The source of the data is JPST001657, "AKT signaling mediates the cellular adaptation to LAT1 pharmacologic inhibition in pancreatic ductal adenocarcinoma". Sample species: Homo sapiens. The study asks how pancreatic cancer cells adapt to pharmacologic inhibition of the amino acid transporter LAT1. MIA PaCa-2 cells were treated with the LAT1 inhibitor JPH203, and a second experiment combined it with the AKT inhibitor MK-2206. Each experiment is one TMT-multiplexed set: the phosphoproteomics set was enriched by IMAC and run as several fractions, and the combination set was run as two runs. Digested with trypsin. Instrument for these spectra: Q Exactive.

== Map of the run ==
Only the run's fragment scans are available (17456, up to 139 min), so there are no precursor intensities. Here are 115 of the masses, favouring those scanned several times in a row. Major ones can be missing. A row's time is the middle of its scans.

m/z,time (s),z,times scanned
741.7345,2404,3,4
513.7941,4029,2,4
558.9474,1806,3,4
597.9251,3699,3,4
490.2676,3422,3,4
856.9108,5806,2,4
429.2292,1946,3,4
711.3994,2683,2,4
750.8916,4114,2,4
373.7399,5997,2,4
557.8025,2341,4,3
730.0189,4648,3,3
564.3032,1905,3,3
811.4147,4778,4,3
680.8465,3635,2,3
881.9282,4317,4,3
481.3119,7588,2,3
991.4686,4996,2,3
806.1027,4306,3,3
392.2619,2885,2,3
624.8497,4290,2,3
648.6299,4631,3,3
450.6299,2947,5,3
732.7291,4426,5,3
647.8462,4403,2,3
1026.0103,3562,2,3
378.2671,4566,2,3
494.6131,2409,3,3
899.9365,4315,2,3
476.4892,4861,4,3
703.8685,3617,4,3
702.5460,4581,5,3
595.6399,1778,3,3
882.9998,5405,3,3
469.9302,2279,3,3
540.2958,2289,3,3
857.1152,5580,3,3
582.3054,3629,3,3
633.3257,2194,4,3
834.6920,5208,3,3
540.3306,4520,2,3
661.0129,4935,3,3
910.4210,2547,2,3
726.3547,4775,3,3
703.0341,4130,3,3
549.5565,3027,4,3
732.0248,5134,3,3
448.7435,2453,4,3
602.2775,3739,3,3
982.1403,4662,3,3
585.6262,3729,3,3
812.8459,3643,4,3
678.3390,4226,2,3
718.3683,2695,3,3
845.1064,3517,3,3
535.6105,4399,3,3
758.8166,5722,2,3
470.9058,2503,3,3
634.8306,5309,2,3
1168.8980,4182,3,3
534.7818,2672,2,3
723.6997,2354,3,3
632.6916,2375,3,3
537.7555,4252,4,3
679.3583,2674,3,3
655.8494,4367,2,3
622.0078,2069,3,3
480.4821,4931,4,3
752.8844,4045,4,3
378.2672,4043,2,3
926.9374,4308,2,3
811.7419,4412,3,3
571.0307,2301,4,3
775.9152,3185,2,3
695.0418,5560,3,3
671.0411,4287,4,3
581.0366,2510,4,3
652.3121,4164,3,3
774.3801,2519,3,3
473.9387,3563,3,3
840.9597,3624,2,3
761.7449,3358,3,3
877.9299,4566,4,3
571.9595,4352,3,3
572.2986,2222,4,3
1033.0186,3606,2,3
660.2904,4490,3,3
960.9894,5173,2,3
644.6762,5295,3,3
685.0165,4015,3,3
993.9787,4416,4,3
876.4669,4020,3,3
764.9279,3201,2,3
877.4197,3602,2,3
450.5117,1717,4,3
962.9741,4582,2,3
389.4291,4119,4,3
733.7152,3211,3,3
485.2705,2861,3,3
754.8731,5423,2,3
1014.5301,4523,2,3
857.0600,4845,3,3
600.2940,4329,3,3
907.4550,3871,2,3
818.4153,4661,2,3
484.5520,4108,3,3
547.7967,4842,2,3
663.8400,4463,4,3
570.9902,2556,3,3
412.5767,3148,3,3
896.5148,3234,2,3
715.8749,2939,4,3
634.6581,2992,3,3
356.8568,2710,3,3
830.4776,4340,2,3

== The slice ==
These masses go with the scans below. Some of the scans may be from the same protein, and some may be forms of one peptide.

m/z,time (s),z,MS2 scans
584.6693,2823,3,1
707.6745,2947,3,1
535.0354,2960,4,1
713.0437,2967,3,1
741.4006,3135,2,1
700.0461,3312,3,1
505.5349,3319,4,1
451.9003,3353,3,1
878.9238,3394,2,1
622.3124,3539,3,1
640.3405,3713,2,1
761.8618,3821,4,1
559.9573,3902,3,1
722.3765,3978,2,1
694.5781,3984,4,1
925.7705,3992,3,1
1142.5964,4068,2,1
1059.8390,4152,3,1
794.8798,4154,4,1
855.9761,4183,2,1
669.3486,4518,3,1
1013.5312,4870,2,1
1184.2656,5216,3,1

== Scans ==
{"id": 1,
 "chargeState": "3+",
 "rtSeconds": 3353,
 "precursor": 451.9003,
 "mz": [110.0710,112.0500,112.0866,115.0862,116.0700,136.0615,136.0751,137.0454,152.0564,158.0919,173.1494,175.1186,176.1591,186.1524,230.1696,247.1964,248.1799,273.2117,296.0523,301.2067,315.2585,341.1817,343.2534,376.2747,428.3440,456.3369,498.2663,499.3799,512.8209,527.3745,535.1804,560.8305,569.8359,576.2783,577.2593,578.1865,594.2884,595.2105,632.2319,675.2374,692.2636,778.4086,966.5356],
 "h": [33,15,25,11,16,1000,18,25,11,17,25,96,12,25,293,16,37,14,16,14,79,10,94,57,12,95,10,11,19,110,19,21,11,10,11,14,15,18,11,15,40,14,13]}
Peak annotations: no ion series assigned
Putative IDs: unknown

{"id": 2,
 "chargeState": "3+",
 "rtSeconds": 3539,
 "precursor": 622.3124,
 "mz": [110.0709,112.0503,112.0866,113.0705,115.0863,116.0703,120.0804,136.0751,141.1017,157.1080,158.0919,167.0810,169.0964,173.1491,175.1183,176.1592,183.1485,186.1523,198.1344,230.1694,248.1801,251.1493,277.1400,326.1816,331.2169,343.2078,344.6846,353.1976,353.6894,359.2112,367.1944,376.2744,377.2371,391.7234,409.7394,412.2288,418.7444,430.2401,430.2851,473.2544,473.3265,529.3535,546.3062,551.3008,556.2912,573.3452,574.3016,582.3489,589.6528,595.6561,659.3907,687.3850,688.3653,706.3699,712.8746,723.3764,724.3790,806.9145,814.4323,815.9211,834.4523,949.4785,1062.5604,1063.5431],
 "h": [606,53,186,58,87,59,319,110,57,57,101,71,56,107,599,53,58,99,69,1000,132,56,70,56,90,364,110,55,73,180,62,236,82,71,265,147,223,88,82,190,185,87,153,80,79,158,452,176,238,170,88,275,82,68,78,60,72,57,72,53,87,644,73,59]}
Peak annotations: 175.1183 y(1), 343.2078 y(3), 359.2112 b(1), 473.2544 b(2), 574.3016 b(3), 687.3850 b(4), 834.4523 b(5), 949.4785 b(6), 1062.5604 b(7), 157.1080 y(1)-H2O, 158.0919 y(1)-NH3, 326.1816 y(3)-NH3, 412.2288 y(4)-H3PO4, 353.1976 y(6)-H3PO4 2+, 409.7394 y(7)-H3PO4 2+, 556.2912 b(3)-H2O, 712.8746 b(10)-H3PO4 2+, 331.2169 a(1), 546.3062 a(3), 659.3907 a(4), 589.6528 p-H3PO4 3+, 141.1017 int(PA-CO), 169.0964 int(PA), 251.1493 int(IH), 110.0709 Imm-H, 112.0866 Imm-R-NH3, 120.0804 Imm-F, 230.1694 intact tag
Putative IDs: {"[TMT6plex]-ENTLFDIHRS[Phospho]PAR": 0.99}
Protein: ATPase family AAA domain-containing protein 2B (ATAD2B, Q9ULI0)

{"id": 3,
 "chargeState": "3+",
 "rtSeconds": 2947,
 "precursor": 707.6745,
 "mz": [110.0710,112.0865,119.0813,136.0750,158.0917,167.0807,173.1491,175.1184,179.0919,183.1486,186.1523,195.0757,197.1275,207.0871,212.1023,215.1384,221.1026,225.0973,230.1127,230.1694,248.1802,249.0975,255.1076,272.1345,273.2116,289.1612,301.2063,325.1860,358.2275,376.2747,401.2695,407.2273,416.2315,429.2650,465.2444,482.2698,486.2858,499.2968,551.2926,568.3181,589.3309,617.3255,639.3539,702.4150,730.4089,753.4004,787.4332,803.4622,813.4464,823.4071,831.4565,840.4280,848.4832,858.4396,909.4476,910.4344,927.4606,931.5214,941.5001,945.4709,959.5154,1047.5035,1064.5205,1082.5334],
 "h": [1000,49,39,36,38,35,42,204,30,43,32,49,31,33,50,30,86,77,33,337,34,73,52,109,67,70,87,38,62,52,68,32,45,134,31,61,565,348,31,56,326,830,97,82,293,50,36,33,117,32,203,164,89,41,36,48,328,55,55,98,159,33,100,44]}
Peak annotations: 175.1184 y(1), 289.1612 y(2), 499.2968 y(4), 301.2063 b(1), 358.2275 b(2), 429.2650 b(3), 486.2858 b(4), 617.3255 b(5), 730.4089 b(6), 831.4565 b(7), 959.5154 b(8), 158.0917 y(1)-NH3, 272.1345 y(2)-NH3, 482.2698 y(4)-NH3, 568.3181 y(5)-H3PO4, 639.3539 y(6)-H3PO4, 753.4004 y(7)-H3PO4, 840.4280 y(8)-H3PO4, 927.4606 y(9)-H3PO4, 1064.5205 y(10)-H3PO4, 813.4464 b(7)-H2O, 941.5001 b(8)-H2O, 273.2116 a(1), 401.2695 a(3), 589.3309 a(5), 702.4150 a(6), 803.4622 a(7), 931.5214 a(8), 197.1275 int(IT-H2O), 207.0871 int(HS-H2O), 212.1023 int(TQ-H2O), 215.1384 int(IT), 225.0973 int(HS), 230.1127 int(TQ), 325.1860 int(PIN), 110.0710 Imm-H, 112.0865 Imm-R-NH3, 230.1694 intact tag
Putative IDs: {"[TMT6plex]-AGAGMITQHSSNAS[Phospho]PINR": 0.99}
Protein: SAFB-like transcription modulator (SLTM, Q9NWH9)

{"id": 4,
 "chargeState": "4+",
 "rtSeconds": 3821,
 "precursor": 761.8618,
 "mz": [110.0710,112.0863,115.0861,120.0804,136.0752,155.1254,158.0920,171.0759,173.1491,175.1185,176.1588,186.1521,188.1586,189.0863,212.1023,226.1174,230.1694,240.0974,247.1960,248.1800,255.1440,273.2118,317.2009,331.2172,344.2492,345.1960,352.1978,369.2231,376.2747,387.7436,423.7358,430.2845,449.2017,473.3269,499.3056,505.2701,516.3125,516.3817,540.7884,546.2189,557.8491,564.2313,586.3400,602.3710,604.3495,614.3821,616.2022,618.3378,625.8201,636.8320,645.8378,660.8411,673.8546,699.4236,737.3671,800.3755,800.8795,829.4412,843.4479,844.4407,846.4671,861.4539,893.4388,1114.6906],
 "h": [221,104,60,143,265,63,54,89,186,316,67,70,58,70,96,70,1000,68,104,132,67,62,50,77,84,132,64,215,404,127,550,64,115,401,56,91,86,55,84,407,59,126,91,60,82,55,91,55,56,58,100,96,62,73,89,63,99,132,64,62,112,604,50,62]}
Peak annotations: 376.2747 y(1), 473.3269 y(2), 846.4671 b(5), 423.7358 b(5) 2+, 505.2701 b(6) 2+, 540.7884 b(7) 2+, 800.3755 b(12) 2+, 893.4388 y(5)-NH3, 673.8546 y(10)-H3PO4 2+, 516.3125 b(2)-NH3, 829.4412 b(5)-NH3, 625.8201 b(9)-H2O 2+, 112.0863 Imm-R-NH3, 120.0804 Imm-F, 136.0752 Imm-Y, 230.1694 intact tag, 800.8795 b(12) 2+ M+1
Putative IDs: {"[TMT6plex]-RFPTDYASTSEDEFGSNRNS[Phospho]PK[TMT6plex] with an M+1 precursor": 0.55, "[TMT6plex]-RFPTDYASTSEDEFGS[Phospho]NRNSPK[TMT6plex] with an M+1 precursor": 0.10, "[TMT6plex]-RFPTDYAS[Phospho]TSEDEFGSNRNSPK[TMT6plex] with an M+1 precursor": 0.10, "[TMT6plex]-RFPTDYAST[Phospho]SEDEFGSNRNSPK[TMT6plex] with an M+1 precursor": 0.10}
Protein: Centrosomal protein of 170 kDa (CEP170, Q5SW79)

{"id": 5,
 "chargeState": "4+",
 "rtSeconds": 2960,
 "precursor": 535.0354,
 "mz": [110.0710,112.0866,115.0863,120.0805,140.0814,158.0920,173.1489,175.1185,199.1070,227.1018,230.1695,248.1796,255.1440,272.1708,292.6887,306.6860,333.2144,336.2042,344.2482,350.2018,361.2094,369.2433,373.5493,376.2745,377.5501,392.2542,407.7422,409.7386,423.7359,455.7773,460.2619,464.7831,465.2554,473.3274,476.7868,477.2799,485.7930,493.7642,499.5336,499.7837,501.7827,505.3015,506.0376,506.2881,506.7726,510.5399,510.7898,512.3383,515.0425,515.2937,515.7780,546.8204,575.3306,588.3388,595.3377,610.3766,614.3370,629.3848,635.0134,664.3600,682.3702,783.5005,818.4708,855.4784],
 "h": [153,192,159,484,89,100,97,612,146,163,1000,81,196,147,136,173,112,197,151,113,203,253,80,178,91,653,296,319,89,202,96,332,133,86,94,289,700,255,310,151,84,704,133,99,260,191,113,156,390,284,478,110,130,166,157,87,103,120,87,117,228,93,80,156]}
Peak annotations: 175.1185 y(1), 272.1708 y(2), 783.5005 y(5), 392.2542 y(5) 2+, 505.3015 y(7) 2+, 306.6860 b(3) 2+, 350.2018 b(4) 2+, 423.7359 b(5) 2+, 158.0920 y(1)-NH3, 255.1440 y(2)-NH3, 546.8204 y(8)-H3PO4 2+, 595.3377 b(3)-NH3, 682.3702 b(4)-NH3, 465.2554 b(6)-H2O 2+, 515.7780 b(7)-H3PO4 2+, 510.5399 p-H3PO4 4+, 512.3383 int(GPK[TMT6plex]), 112.0866 Imm-R-NH3, 120.0805 Imm-F, 230.1695 intact tag, 510.7898 p-H3PO4 4+ M+1
Putative IDs: {"[TMT6plex]-RPESFTT[Phospho]PEGPK[TMT6plex]PR": 0.80, "[TMT6plex]-RPESFT[Phospho]TPEGPK[TMT6plex]PR": 0.15}
Protein: Histone RNA hairpin-binding protein (SLBP, Q14493)

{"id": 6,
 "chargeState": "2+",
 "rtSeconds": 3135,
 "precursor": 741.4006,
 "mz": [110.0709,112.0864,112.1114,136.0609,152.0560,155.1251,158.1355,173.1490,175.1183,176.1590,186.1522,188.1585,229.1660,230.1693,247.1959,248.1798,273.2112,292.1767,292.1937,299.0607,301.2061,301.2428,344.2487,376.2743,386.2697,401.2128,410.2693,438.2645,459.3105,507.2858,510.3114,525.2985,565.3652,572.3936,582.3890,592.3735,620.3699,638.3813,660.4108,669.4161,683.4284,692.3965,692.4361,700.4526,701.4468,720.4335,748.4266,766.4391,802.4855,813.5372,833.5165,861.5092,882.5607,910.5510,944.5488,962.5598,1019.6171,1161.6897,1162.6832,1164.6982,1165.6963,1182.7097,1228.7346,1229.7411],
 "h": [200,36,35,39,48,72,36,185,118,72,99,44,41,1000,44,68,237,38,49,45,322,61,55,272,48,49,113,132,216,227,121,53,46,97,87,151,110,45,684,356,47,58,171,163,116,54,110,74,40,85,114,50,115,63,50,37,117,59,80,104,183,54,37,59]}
Peak annotations: 376.2743 y(1), 301.2061 b(1), 438.2645 b(2), 459.3105 y(2)-CH4SO, 572.3936 y(3)-CH4SO, 700.4526 y(4)-CH4SO, 813.5372 y(5)-CH4SO, 507.2858 b(3)-H3PO4, 620.3699 b(4)-H3PO4, 748.4266 b(5)-H3PO4, 861.5092 b(6)-H3PO4, 273.2112 a(1), 410.2693 a(2), 110.0709 Imm-H, 230.1693 intact tag
Putative IDs: {"[TMT6plex]-AHS[Phospho]IQIM[Oxidation]K[TMT6plex]": 0.99}
Protein: Large ribosomal subunit protein eL20 (RPL18A, Q02543)

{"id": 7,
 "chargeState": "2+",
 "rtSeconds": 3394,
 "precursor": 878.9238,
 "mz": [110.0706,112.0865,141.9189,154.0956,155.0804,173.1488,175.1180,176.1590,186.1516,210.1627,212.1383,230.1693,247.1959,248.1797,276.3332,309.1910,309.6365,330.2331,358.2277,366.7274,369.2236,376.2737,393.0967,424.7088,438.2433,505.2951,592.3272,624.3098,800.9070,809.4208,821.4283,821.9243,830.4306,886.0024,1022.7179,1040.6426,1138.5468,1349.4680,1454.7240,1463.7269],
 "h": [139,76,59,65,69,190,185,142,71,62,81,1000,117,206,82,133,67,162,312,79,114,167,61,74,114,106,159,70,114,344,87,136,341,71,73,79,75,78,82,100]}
Peak annotations: 376.2737 y(1), 358.2277 b(1), 505.2951 b(2), 592.3272 b(3), 330.2331 a(1), 230.1693 intact tag
Putative IDs: {"[TMT6plex]-QFSSSGEWY[Phospho]K[TMT6plex]": 0.65, "[TMT6plex]-QFSS[Phospho]SGEWYK[TMT6plex]": 0.20, "[TMT6plex]-QFSSS[Phospho]GEWYK[TMT6plex]": 0.15}
Protein: Pre-mRNA-splicing factor SLU7 (SLU7, O95391)

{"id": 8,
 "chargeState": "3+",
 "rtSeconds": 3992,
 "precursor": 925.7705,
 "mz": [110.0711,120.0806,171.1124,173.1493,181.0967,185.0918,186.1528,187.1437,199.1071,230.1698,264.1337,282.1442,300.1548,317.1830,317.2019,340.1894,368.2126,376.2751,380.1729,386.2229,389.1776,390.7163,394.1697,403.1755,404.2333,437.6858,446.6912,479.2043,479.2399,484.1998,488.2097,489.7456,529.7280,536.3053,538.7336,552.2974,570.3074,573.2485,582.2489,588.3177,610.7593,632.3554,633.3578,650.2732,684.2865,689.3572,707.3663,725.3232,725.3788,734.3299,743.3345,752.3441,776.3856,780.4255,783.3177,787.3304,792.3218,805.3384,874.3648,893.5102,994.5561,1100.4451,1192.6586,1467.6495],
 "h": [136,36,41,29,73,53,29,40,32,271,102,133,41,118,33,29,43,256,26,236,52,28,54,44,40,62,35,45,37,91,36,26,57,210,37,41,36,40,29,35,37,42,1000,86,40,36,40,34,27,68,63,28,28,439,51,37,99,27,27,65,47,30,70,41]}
Peak annotations: 376.2751 y(1), 536.3053 y(2), 633.3578 y(3), 317.1830 y(3) 2+, 780.4255 y(4), 390.7163 y(4) 2+, 893.5102 y(5), 994.5561 y(6), 1192.6586 y(8), 317.2019 b(1), 484.1998 b(2), 805.3384 b(5), 403.1755 b(5) 2+, 446.6912 b(6) 2+, 684.2865 b(11) 2+, 792.3218 b(13) 2+, 588.3177 y(8)-NH3 2+, 386.2229 b(2)-H3PO4, 570.3074 b(4)-H3PO4, 650.2732 b(4)-H2O, 707.3663 b(5)-H3PO4, 787.3304 b(5)-H2O, 394.1697 b(5)-H2O 2+, 874.3648 b(6)-H2O, 437.6858 b(6)-H2O 2+, 488.2097 b(7)-H2O 2+, 538.7336 b(8)-H2O 2+, 582.2489 b(9)-H2O 2+, 610.7593 b(10)-H2O 2+, 743.3345 b(13)-H3PO4 2+, 783.3177 b(13)-H2O 2+, 171.1124 int(PT-CO), 181.0967 int(PT-H2O), 185.0918 int(PS), 199.1071 int(PT), 282.1442 int(PTT-H2O), 300.1548 int(PTT), 110.0711 Imm-H, 120.0806 Imm-F, 230.1698 intact tag
Putative IDs: {"[TMT6plex]-SS[Phospho]PSHSTTSGETDPTTIFPC[Carbamidomethyl]K[TMT6plex]": 0.95}
Protein: Transcriptional-regulating factor 1 (TRERF1, Q96PN7)

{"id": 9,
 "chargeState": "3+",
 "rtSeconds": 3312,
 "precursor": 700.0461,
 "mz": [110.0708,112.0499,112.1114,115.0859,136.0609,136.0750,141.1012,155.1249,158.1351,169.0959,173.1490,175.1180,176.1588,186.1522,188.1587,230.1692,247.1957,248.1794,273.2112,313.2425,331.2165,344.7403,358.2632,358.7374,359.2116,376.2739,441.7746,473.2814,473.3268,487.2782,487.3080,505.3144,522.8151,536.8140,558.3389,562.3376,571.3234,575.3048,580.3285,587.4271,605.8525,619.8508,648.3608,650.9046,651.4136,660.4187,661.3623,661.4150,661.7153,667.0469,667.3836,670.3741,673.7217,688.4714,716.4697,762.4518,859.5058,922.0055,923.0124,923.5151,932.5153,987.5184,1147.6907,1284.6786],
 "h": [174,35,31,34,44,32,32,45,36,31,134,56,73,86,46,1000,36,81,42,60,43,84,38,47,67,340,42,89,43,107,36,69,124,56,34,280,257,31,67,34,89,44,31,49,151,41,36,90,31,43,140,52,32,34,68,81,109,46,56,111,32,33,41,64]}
Peak annotations: 376.2739 y(1), 505.3144 y(2), 562.3376 y(3), 762.4518 y(5), 859.5058 y(6), 359.2116 b(1), 716.4697 b(2), 358.7374 b(2) 2+, 487.2782 b(4) 2+, 536.8140 b(5) 2+, 358.2632 y(1)-H2O, 487.3080 y(2)-H2O, 1284.6786 y(10)-H3PO4, 571.3234 b(6)-H3PO4 2+, 619.8508 b(7)-H3PO4 2+, 670.3741 b(8)-H3PO4 2+, 331.2165 a(1), 688.4714 a(2), 667.3836 p-H3PO4 3+, 230.1692 intact tag
Putative IDs: {"[TMT6plex]-EK[TMT6plex]PC[Carbamidomethyl]VS[Phospho]PTVGEK[TMT6plex]": 0.99}
Protein: Very large A-kinase anchor protein (CRYBG3, Q68DQ2)

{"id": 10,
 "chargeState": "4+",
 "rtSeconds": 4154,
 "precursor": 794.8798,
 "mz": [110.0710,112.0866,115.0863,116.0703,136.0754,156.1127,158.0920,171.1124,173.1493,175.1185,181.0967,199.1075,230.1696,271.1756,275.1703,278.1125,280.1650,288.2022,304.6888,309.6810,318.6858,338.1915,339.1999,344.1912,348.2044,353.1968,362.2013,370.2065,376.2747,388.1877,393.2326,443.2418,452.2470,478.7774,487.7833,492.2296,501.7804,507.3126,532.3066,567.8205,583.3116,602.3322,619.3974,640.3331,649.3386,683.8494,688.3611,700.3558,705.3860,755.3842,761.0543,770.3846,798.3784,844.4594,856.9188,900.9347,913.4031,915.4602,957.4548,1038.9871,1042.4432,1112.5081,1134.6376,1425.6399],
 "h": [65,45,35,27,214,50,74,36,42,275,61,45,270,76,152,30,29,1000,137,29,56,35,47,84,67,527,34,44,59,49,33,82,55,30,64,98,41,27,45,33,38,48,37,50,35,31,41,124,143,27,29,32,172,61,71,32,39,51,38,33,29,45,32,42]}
Peak annotations: 175.1185 y(1), 288.2022 y(2), 798.3784 y(6), 913.4031 y(7), 1042.4432 y(8), 700.3558 y(9) 2+, 856.9188 y(12) 2+, 957.4548 y(14) 2+, 1038.9871 y(15) 2+, 393.2326 b(1), 275.1703 b(2) 2+, 318.6858 b(3) 2+, 158.0920 y(1)-NH3, 271.1756 y(2)-NH3, 532.3066 b(2)-NH3, 309.6810 b(3)-H2O 2+, 705.3860 b(4)-H3PO4, 353.1968 b(4)-H3PO4 2+, 452.2470 b(6)-H3PO4 2+, 492.2296 b(6)-H2O 2+, 501.7804 b(7)-H3PO4 2+, 583.3116 b(8)-H3PO4 2+, 640.3331 b(9)-H3PO4 2+, 683.8494 b(10)-H3PO4 2+, 770.3846 p-H3PO4 4+, 171.1124 int(PT-CO), 181.0967 int(PT-H2O), 199.1075 int(PT), 278.1125 int(YN), 602.3322 int(DK[TMT6plex]E), 915.4602 int(PTDK[TMT6plex]ED), 112.0866 Imm-R-NH3, 136.0754 Imm-Y, 230.1696 intact tag
Putative IDs: {"[TMT6plex]-YRSS[Phospho]PTVYNSPTDK[TMT6plex]EDYMTDLR": 0.90, "[TMT6plex]-YRS[Phospho]SPTVYNSPTDK[TMT6plex]EDYMTDLR": 0.10}
Protein: Transmembrane protein 209 (TMEM209, Q96SK2)

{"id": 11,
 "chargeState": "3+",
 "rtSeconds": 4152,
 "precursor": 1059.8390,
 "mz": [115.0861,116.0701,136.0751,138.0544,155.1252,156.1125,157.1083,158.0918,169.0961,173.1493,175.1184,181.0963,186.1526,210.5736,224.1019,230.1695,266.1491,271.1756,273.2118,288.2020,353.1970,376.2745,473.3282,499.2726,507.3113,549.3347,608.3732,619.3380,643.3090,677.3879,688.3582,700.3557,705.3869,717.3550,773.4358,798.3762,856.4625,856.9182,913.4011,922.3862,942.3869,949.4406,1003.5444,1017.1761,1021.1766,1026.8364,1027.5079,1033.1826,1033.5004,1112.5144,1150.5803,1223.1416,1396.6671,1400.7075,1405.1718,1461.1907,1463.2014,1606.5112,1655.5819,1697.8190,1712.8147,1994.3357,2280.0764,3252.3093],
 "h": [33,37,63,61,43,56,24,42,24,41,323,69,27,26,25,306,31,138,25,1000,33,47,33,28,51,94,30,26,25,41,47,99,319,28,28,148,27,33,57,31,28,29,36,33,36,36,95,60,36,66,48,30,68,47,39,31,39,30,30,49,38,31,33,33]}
Peak annotations: 175.1184 y(1), 288.2020 y(2), 798.3762 y(6), 913.4011 y(7), 700.3557 y(9) 2+, 1712.8147 y(12), 856.9182 y(12) 2+, 549.3347 b(2), 157.1083 y(1)-H2O, 158.0918 y(1)-NH3, 271.1756 y(2)-NH3, 619.3380 b(3)-NH3, 705.3869 b(4)-H3PO4, 353.1970 b(4)-H3PO4 2+, 608.3732 a(3), 1026.8364 p-H3PO4 3+, 717.3550 int(DK[TMT6plex]ED), 136.0751 Imm-Y, 230.1695 intact tag
Putative IDs: {"[TMT6plex]-YRSS[Phospho]PTVYNSPTDK[TMT6plex]EDYMTDLR with an M+1 precursor": 0.75, "[TMT6plex]-YRSSPTVYNS[Phospho]PTDK[TMT6plex]EDYMTDLR with an M+1 precursor": 0.10, "[TMT6plex]-YRSSPTVY[Phospho]NSPTDK[TMT6plex]EDYMTDLR with an M+1 precursor": 0.05}
Protein: Transmembrane protein 209 (TMEM209, Q96SK2)

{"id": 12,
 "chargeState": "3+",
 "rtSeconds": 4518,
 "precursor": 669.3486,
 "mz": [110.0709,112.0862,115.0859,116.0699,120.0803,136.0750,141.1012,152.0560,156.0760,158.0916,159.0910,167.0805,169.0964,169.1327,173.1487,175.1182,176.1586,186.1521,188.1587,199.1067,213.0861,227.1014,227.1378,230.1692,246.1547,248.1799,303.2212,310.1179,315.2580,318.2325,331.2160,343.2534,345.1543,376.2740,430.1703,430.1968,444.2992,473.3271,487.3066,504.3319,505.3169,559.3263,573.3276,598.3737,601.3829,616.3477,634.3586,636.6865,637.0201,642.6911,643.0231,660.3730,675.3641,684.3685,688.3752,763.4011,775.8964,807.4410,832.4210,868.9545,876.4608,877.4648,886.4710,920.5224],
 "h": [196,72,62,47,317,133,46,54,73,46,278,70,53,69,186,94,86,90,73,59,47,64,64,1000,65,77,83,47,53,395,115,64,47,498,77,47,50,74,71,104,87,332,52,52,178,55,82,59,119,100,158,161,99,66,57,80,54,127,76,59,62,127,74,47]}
Peak annotations: 376.2740 y(1), 505.3169 y(2), 634.3586 y(3), 763.4011 y(4), 331.2160 b(1), 444.2992 b(2), 559.3263 b(3), 660.3730 b(4), 807.4410 b(5), 920.5224 b(6), 487.3066 y(2)-H2O, 616.3477 y(3)-H2O, 832.4210 y(5)-H3PO4, 675.3641 y(9)-H3PO4 2+, 573.3276 b(8)-H3PO4 2+, 303.2212 a(1), 636.6865 p-H3PO4 3+, 112.0862 Imm-R-NH3, 120.0803 Imm-F, 230.1692 intact tag, 637.0201 p-H3PO4 3+ M+1
Putative IDs: {"[TMT6plex]-TLDTFLRS[Phospho]EEEK[TMT6plex]": 0.99}
Protein: Transmembrane protein 209 (TMEM209, Q96SK2)

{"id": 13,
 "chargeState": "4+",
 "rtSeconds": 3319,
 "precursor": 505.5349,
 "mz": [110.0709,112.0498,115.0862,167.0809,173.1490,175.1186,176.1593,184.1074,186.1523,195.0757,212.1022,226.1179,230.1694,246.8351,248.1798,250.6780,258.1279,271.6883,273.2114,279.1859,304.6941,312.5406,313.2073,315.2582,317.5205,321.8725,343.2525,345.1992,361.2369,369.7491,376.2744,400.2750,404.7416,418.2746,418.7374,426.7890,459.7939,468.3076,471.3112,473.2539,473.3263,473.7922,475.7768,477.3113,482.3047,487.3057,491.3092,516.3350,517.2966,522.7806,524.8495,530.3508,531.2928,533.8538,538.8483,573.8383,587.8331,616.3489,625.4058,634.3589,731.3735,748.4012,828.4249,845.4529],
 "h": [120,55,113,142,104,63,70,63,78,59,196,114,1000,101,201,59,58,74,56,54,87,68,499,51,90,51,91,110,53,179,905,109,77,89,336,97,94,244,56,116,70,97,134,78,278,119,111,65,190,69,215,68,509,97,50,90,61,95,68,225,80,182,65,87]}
Peak annotations: 376.2744 y(1), 634.3589 y(3), 748.4012 y(4), 845.4529 y(5), 271.6883 b(2) 2+, 418.7374 b(4) 2+, 531.2928 b(6) 2+, 587.8331 b(7) 2+, 487.3057 y(2)-H2O, 616.3489 y(3)-H2O, 731.3735 y(4)-NH3, 828.4249 y(5)-NH3, 625.4058 b(3)-H3PO4, 313.2073 b(3)-H3PO4 2+, 369.7491 b(4)-H3PO4 2+, 418.2746 b(5)-H3PO4 2+, 482.3047 b(6)-H3PO4 2+, 522.7806 b(6)-NH3 2+, 538.8483 b(7)-H3PO4 2+, 184.1074 int(PN-CO), 212.1022 int(PN), 226.1179 int(PQ), 230.1694 intact tag
Putative IDs: {"[TMT6plex]-RRT[Phospho]LPQLPNEEK[TMT6plex]": 0.99}
Protein: Centrosomal protein of 170 kDa (CEP170, Q5SW79)

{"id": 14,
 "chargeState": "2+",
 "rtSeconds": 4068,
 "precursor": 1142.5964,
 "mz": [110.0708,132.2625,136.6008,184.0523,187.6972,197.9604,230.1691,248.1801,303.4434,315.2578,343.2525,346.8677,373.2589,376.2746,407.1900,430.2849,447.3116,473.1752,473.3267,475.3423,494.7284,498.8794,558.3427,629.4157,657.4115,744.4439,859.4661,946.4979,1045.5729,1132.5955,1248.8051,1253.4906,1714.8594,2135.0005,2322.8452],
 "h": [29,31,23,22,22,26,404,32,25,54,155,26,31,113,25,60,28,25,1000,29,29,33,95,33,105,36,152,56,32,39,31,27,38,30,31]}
Peak annotations: 376.2746 y(1), 473.3267 y(2), 343.2525 b(1), 430.2849 b(2), 558.3427 b(3), 657.4115 b(4), 744.4439 b(5), 859.4661 b(6), 946.4979 b(7), 1045.5729 b(8), 1132.5955 b(9), 315.2578 a(1), 629.4157 a(4), 230.1691 intact tag
Putative IDs: {"[TMT6plex]-LSQVSDSVSGQT[Phospho]VVDPK[TMT6plex]": 0.90, "[TMT6plex]-LSQVSDSVS[Phospho]GQTVVDPK[TMT6plex]": 0.10}
Protein: Pre-mRNA-processing factor 6 (PRPF6, O94906)

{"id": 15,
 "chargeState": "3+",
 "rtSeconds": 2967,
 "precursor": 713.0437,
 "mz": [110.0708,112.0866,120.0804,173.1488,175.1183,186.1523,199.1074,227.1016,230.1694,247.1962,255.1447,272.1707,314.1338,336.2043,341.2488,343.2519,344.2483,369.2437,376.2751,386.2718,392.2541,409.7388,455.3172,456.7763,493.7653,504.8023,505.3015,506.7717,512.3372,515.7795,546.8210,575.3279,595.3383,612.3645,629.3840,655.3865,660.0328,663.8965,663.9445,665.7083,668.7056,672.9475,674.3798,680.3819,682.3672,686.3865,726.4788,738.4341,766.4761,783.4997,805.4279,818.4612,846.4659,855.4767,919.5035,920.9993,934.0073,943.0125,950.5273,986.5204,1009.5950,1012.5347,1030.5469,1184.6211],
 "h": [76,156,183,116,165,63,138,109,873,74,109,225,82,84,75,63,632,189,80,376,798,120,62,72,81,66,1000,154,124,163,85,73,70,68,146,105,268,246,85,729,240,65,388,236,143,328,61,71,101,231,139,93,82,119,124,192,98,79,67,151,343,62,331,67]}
Peak annotations: 175.1183 y(1), 272.1707 y(2), 726.4788 y(4), 783.4997 y(5), 392.2541 y(5) 2+, 456.7763 y(6) 2+, 1009.5950 y(7), 505.3015 y(7) 2+, 386.2718 b(1), 612.3645 b(3), 846.4659 b(5), 255.1447 y(2)-NH3, 766.4761 y(5)-NH3, 546.8210 y(8)-H3PO4 2+, 595.3383 b(3)-NH3, 682.3672 b(4)-NH3, 1030.5469 b(7)-H3PO4, 515.7795 b(7)-H3PO4 2+, 680.3819 p-H3PO4 3+, 314.1338 int(PES), 512.3372 int(GPK[TMT6plex]), 738.4341 int(PEGPK[TMT6plex]), 112.0866 Imm-R-NH3, 120.0804 Imm-F, 230.1694 intact tag
Putative IDs: {"[TMT6plex]-RPESFTT[Phospho]PEGPK[TMT6plex]PR": 0.98}
Protein: Histone RNA hairpin-binding protein (SLBP, Q14493)

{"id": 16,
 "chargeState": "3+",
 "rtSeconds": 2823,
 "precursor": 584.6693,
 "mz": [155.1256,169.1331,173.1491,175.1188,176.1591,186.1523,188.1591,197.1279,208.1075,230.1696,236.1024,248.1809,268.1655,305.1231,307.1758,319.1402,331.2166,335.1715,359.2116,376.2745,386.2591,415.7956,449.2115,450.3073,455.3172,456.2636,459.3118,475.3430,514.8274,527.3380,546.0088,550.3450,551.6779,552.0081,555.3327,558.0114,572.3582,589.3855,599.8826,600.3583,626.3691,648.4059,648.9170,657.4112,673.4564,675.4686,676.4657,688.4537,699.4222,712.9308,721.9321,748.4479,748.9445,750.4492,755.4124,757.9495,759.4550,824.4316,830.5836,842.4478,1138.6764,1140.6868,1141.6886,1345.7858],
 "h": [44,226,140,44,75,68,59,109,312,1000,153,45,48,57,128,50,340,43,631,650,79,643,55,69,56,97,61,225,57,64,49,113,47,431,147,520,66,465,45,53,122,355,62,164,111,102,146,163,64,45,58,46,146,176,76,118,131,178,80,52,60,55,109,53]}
Peak annotations: 376.2745 y(1), 830.5836 y(3), 415.7956 y(3) 2+, 359.2116 b(1), 456.2636 b(2), 555.3327 b(3), 626.3691 b(4), 755.4124 b(5), 450.3073 y(4)-H3PO4 2+, 514.8274 y(5)-H3PO4 2+, 550.3450 y(6)-H3PO4 2+, 599.8826 y(7)-H3PO4 2+, 648.4059 y(8)-H3PO4 2+, 824.4316 b(6)-H3PO4, 331.2166 a(1), 527.3380 a(3), 552.0081 p-H3PO4 3+, 169.1331 int(PV-CO), 197.1279 int(PV), 268.1655 int(PVA), 455.3172 int(PK[TMT6plex]), 230.1696 intact tag
Putative IDs: {"[TMT6plex]-EPVAES[Phospho]PK[TMT6plex]K[TMT6plex]": 0.99}
Protein: Leukocyte receptor cluster member 8 (LENG8, Q96PV6)

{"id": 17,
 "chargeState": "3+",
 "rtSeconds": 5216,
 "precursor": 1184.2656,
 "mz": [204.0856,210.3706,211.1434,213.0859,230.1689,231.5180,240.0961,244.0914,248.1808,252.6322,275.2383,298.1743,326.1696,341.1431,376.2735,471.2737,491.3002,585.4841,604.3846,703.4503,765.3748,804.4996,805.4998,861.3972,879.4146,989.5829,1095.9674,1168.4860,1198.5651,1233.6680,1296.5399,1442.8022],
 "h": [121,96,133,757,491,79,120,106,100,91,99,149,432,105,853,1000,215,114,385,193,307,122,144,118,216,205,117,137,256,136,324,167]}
Peak annotations: 376.2735 y(1), 491.3002 y(2), 604.3846 y(3), 703.4503 y(4), 804.4996 y(5), 989.5829 y(7), 1442.8022 y(11), 765.3748 b(5), 879.4146 b(6), 1168.4860 b(8), 1296.5399 b(9), 471.2737 b(3)-H3PO4, 861.3972 b(6)-H2O, 1198.5651 b(9)-H3PO4, 211.1434 int(PI), 213.0859 int(PD), 244.0914 int(NE), 326.1696 int(PDI), 341.1431 int(QPD), 230.1689 intact tag
Putative IDs: {"[TMT6plex]-SAT[Phospho]PVNC[Carbamidomethyl]EQPDILVSSTPINEGQTVLDK[TMT6plex]": 0.85, "[TMT6plex]-S[Phospho]ATPVNC[Carbamidomethyl]EQPDILVSSTPINEGQTVLDK[TMT6plex]": 0.05}
Protein: TATA element modulatory factor (TMF1, P82094)

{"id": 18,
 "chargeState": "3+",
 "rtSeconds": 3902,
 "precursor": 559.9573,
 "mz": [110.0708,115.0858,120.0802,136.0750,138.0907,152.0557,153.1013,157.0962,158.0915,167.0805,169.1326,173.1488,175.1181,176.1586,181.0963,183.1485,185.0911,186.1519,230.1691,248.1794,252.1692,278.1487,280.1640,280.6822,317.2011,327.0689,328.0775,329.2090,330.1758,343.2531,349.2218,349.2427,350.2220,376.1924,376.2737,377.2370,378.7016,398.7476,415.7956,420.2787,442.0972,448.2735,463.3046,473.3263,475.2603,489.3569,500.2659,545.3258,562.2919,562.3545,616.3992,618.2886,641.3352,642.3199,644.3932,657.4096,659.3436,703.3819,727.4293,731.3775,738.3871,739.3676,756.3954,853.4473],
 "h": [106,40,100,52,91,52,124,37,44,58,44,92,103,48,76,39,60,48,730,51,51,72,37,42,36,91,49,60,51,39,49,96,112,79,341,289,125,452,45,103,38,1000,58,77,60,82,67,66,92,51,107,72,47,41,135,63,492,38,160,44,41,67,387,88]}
Peak annotations: 175.1181 y(1), 376.1924 y(4), 475.2603 y(5), 562.2919 y(6), 659.3436 y(7), 330.1758 y(7) 2+, 756.3954 y(8), 378.7016 y(8) 2+, 853.4473 y(9), 377.2370 b(1), 448.2735 b(2), 545.3258 b(3), 644.3932 b(4), 158.0915 y(1)-NH3, 641.3352 y(7)-H2O, 642.3199 y(7)-NH3, 738.3871 y(8)-H2O, 739.3676 y(8)-NH3, 727.4293 b(5)-H3PO4, 349.2427 a(1), 420.2787 a(2), 616.3992 a(4), 157.0962 int(VG), 167.0805 int(PS-H2O), 185.0911 int(PS), 120.0802 Imm-F, 230.1691 intact tag
Putative IDs: {"[TMT6plex]-FAPVT[Phospho]PPPSVGGSR": 0.99}
Protein: F-box/LRR-repeat protein 20 (FBXL20, Q96IG2)

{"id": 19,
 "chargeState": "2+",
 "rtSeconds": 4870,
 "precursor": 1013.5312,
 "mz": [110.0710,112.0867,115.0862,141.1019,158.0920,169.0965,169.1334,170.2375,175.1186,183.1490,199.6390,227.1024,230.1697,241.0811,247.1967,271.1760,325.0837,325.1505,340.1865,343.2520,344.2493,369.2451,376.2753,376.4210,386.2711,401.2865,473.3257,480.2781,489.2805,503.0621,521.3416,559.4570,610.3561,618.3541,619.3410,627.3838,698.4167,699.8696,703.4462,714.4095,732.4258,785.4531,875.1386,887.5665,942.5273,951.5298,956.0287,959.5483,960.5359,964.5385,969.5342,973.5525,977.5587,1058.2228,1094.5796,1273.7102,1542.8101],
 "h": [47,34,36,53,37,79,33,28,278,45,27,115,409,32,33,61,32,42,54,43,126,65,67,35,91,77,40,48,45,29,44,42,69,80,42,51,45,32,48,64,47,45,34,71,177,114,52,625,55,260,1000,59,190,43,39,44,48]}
Peak annotations: no ion series assigned
Putative IDs: not identified

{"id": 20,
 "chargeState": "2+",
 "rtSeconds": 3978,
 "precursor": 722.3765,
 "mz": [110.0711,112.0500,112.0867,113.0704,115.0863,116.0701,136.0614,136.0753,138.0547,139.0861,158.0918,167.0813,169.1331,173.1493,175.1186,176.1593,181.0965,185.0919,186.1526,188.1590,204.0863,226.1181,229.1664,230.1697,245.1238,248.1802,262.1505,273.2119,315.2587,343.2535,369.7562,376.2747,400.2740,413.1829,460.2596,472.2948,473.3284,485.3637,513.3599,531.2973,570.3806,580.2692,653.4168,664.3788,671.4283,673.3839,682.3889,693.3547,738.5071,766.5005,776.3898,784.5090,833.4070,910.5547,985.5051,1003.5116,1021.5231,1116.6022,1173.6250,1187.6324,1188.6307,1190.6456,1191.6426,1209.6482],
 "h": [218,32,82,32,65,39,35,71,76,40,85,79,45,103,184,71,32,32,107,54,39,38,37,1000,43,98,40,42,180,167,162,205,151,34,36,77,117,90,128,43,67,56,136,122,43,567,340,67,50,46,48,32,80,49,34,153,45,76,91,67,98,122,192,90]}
Peak annotations: 175.1186 y(1), 262.1505 y(2), 580.2692 y(6), 693.3547 y(7), 343.2535 b(1), 400.2740 b(2), 513.3599 b(3), 570.3806 b(4), 158.0918 y(1)-NH3, 245.1238 y(2)-NH3, 776.3898 y(8)-H3PO4, 833.4070 y(9)-H3PO4, 1003.5116 y(11)-H3PO4, 653.4168 b(5)-H3PO4, 766.5005 b(6)-H3PO4, 910.5547 b(8)-H3PO4, 315.2587 a(1), 485.3637 a(3), 673.3839 p-H3PO4 2+, 112.0867 Imm-R-NH3, 230.1697 intact tag
Putative IDs: {"[TMT6plex]-LGLGT[Phospho]ISGSSSR": 0.80, "[TMT6plex]-LGLGTIS[Phospho]GSSSR": 0.15}
Protein: Myotubularin-related protein 13 (SBF2, Q86WG5)

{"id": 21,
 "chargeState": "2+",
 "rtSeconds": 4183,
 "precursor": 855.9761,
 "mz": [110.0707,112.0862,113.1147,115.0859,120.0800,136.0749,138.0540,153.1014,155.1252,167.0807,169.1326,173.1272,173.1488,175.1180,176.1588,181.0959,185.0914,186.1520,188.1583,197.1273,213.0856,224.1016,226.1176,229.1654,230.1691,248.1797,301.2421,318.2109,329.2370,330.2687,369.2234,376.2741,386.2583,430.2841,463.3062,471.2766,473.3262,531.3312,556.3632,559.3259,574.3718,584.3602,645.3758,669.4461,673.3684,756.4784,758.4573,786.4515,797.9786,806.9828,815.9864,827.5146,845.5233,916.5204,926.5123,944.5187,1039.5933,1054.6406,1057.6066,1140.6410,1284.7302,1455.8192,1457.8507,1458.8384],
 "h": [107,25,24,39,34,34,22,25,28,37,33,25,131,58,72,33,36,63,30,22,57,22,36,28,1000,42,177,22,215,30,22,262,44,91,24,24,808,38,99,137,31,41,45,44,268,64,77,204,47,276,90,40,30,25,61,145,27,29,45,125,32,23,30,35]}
Peak annotations: 376.2741 y(1), 473.3262 y(2), 329.2370 b(1), 430.2841 b(2), 559.3259 b(3), 673.3684 b(4), 786.4515 b(5), 944.5187 b(7), 1057.6066 b(8), 556.3632 y(3)-H3PO4, 669.4461 y(4)-H3PO4, 756.4784 y(5)-H3PO4, 827.5146 y(6)-H3PO4, 1054.6406 y(8)-H3PO4, 1284.7302 y(10)-H3PO4, 926.5123 b(7)-H2O, 1039.5933 b(8)-H2O, 1140.6410 b(9)-H3PO4, 301.2421 a(1), 531.3312 a(3), 645.3758 a(4), 758.4573 a(5), 916.5204 a(7), 806.9828 p-H3PO4 2+, 230.1691 intact tag
Putative IDs: {"[TMT6plex]-VTENLASLT[Phospho]PK[TMT6plex]": 0.99}
Protein: Splicing factor ESS-2 homolog (ESS2, Q96DF8)

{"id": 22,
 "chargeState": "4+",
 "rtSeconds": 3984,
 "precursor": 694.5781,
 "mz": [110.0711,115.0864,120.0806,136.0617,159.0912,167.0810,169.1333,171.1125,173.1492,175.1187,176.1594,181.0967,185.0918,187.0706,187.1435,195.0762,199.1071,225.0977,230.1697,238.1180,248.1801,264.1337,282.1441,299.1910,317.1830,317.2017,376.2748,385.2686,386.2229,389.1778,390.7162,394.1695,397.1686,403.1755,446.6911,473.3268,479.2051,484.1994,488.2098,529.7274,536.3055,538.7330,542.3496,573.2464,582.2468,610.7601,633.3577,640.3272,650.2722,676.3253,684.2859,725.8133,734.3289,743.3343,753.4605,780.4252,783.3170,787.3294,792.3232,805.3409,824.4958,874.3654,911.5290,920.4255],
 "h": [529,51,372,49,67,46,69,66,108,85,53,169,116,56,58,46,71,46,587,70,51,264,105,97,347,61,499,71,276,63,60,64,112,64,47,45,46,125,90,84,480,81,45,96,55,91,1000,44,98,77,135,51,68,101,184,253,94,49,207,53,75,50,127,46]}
Same neutral mass as scan 8, at another charge and at about the same time. Shared peaks include that scan's b(11) 2+, b(13) 2+, y(1), y(2), y(3), y(3) 2+, y(4) and y(4) 2+.
Peak annotations: 376.2748 y(1), 536.3055 y(2), 633.3577 y(3), 317.1830 y(3) 2+, 780.4252 y(4), 390.7162 y(4) 2+, 317.2017 b(1), 484.1994 b(2), 805.3409 b(5), 403.1755 b(5) 2+, 446.6911 b(6) 2+, 684.2859 b(11) 2+, 792.3232 b(13) 2+, 386.2229 b(2)-H3PO4, 650.2722 b(4)-H2O, 787.3294 b(5)-H2O, 394.1695 b(5)-H2O 2+, 874.3654 b(6)-H2O, 488.2098 b(7)-H2O 2+, 538.7330 b(8)-H2O 2+, 582.2468 b(9)-H2O 2+, 610.7601 b(10)-H2O 2+, 743.3343 b(13)-H3PO4 2+, 783.3170 b(13)-H2O 2+, 167.0810 int(PS-H2O), 171.1125 int(PT-CO), 181.0967 int(PT-H2O), 185.0918 int(PS), 187.0706 int(GE), 199.1071 int(PT), 225.0977 int(SH), 110.0711 Imm-H, 120.0806 Imm-F, 230.1697 intact tag
Putative IDs: {"[TMT6plex]-SS[Phospho]PSHSTTSGETDPTTIFPC[Carbamidomethyl]K[TMT6plex]": 0.85, "[TMT6plex]-S[Phospho]SPSHSTTSGETDPTTIFPC[Carbamidomethyl]K[TMT6plex]": 0.10}
Protein: Transcriptional-regulating factor 1 (TRERF1, Q96PN7)

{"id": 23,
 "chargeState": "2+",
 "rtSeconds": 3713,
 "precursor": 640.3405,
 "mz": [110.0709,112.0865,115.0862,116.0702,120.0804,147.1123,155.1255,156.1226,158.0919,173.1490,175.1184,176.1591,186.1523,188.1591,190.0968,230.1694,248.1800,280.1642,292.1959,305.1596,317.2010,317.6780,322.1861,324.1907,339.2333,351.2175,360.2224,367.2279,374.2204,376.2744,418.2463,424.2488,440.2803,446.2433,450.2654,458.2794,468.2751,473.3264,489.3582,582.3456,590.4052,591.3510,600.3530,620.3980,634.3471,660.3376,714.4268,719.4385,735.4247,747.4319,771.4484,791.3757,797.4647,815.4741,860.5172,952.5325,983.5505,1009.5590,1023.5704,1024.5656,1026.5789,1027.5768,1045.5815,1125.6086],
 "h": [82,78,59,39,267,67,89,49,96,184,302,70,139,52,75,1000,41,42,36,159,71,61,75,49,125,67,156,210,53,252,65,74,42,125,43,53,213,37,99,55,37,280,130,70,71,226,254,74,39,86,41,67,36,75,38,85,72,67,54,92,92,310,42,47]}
Peak annotations: 175.1184 y(1), 322.1861 y(2), 367.2279 b(1), 468.2751 b(2), 158.0919 y(1)-NH3, 305.1596 y(2)-NH3, 418.2463 y(3)-NH3, 714.4268 y(6)-H3PO4, 815.4741 y(7)-H3PO4, 450.2654 b(2)-H2O, 634.3471 b(4)-H3PO4, 317.6780 b(4)-H3PO4 2+, 747.4319 b(5)-H3PO4, 374.2204 b(5)-H3PO4 2+, 860.5172 b(6)-H3PO4, 339.2333 a(1), 440.2803 a(2), 591.3510 p-H3PO4 2+, 110.0709 Imm-H, 112.0865 Imm-R-NH3, 120.0804 Imm-F, 230.1694 intact tag
Putative IDs: {"[TMT6plex]-HTPS[Phospho]IIFR": 0.98}
Protein: Transmembrane gamma-carboxyglutamic acid protein 4 (PRRG4, Q9BZD6)

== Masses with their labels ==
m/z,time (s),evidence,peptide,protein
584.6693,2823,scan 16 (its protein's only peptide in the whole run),[TMT6plex]-EPVAES[Phospho]PK[TMT6plex]K[TMT6plex],LENG8 (rests on one peptide)
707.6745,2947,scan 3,[TMT6plex]-AGAGMITQHSSNAS[Phospho]PINR,SLTM
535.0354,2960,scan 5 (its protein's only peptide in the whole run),[TMT6plex]-RPESFTT[Phospho]PEGPK[TMT6plex]PR (site uncertain),SLBP (rests on one peptide)
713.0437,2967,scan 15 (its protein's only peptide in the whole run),[TMT6plex]-RPESFTT[Phospho]PEGPK[TMT6plex]PR,SLBP (rests on one peptide)
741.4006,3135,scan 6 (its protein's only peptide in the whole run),[TMT6plex]-AHS[Phospho]IQIM[Oxidation]K[TMT6plex],RPL18A (rests on one peptide)
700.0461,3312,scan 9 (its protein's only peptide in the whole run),[TMT6plex]-EK[TMT6plex]PC[Carbamidomethyl]VS[Phospho]PTVGEK[TMT6plex],CRYBG3 (rests on one peptide)
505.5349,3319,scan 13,[TMT6plex]-RRT[Phospho]LPQLPNEEK[TMT6plex],CEP170
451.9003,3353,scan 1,unknown,-
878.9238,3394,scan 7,[TMT6plex]-QFSSSGEWY[Phospho]K[TMT6plex] (site uncertain),SLU7
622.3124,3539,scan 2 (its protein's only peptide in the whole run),[TMT6plex]-ENTLFDIHRS[Phospho]PAR,ATAD2B (rests on one peptide)
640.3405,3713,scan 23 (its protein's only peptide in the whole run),[TMT6plex]-HTPS[Phospho]IIFR,PRRG4 (rests on one peptide)
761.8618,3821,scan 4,[TMT6plex]-RFPTDYASTSEDEFGSNRNS[Phospho]PK[TMT6plex] with an M+1 precursor (site uncertain),CEP170
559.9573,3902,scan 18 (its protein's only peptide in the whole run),[TMT6plex]-FAPVT[Phospho]PPPSVGGSR,FBXL20 (rests on one peptide)
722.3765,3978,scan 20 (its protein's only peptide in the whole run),[TMT6plex]-LGLGT[Phospho]ISGSSSR (site uncertain),SBF2 (rests on one peptide)
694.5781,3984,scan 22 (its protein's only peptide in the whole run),[TMT6plex]-SS[Phospho]PSHSTTSGETDPTTIFPC[Carbamidomethyl]K[TMT6plex] (site uncertain),TRERF1 (rests on one peptide)
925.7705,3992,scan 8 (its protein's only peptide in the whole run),[TMT6plex]-SS[Phospho]PSHSTTSGETDPTTIFPC[Carbamidomethyl]K[TMT6plex],TRERF1 (rests on one peptide)
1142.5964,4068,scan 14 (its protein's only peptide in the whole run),[TMT6plex]-LSQVSDSVSGQT[Phospho]VVDPK[TMT6plex] (site uncertain),PRPF6 (rests on one peptide)
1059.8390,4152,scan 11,[TMT6plex]-YRSS[Phospho]PTVYNSPTDK[TMT6plex]EDYMTDLR with an M+1 precursor (site uncertain),TMEM209
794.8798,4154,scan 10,[TMT6plex]-YRSS[Phospho]PTVYNSPTDK[TMT6plex]EDYMTDLR (site uncertain),TMEM209
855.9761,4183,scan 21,[TMT6plex]-VTENLASLT[Phospho]PK[TMT6plex],ESS2
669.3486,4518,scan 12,[TMT6plex]-TLDTFLRS[Phospho]EEEK[TMT6plex],TMEM209
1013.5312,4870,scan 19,unknown,-
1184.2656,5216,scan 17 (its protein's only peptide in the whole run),[TMT6plex]-SAT[Phospho]PVNC[Carbamidomethyl]EQPDILVSSTPINEGQTVLDK[TMT6plex] (site uncertain),TMF1 (rests on one peptide)

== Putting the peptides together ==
- Scans 4 and 13: 2 peptides of Centrosomal protein of 170 kDa (CEP170, Q5SW79). These scans cover residues 642-653 and 1232-1253 of its 1584 residues.
- Scans 10, 11 and 12: 2 peptides of Transmembrane protein 209 (TMEM209, Q96SK2). These scans cover residues 219-252 of its 561 residues.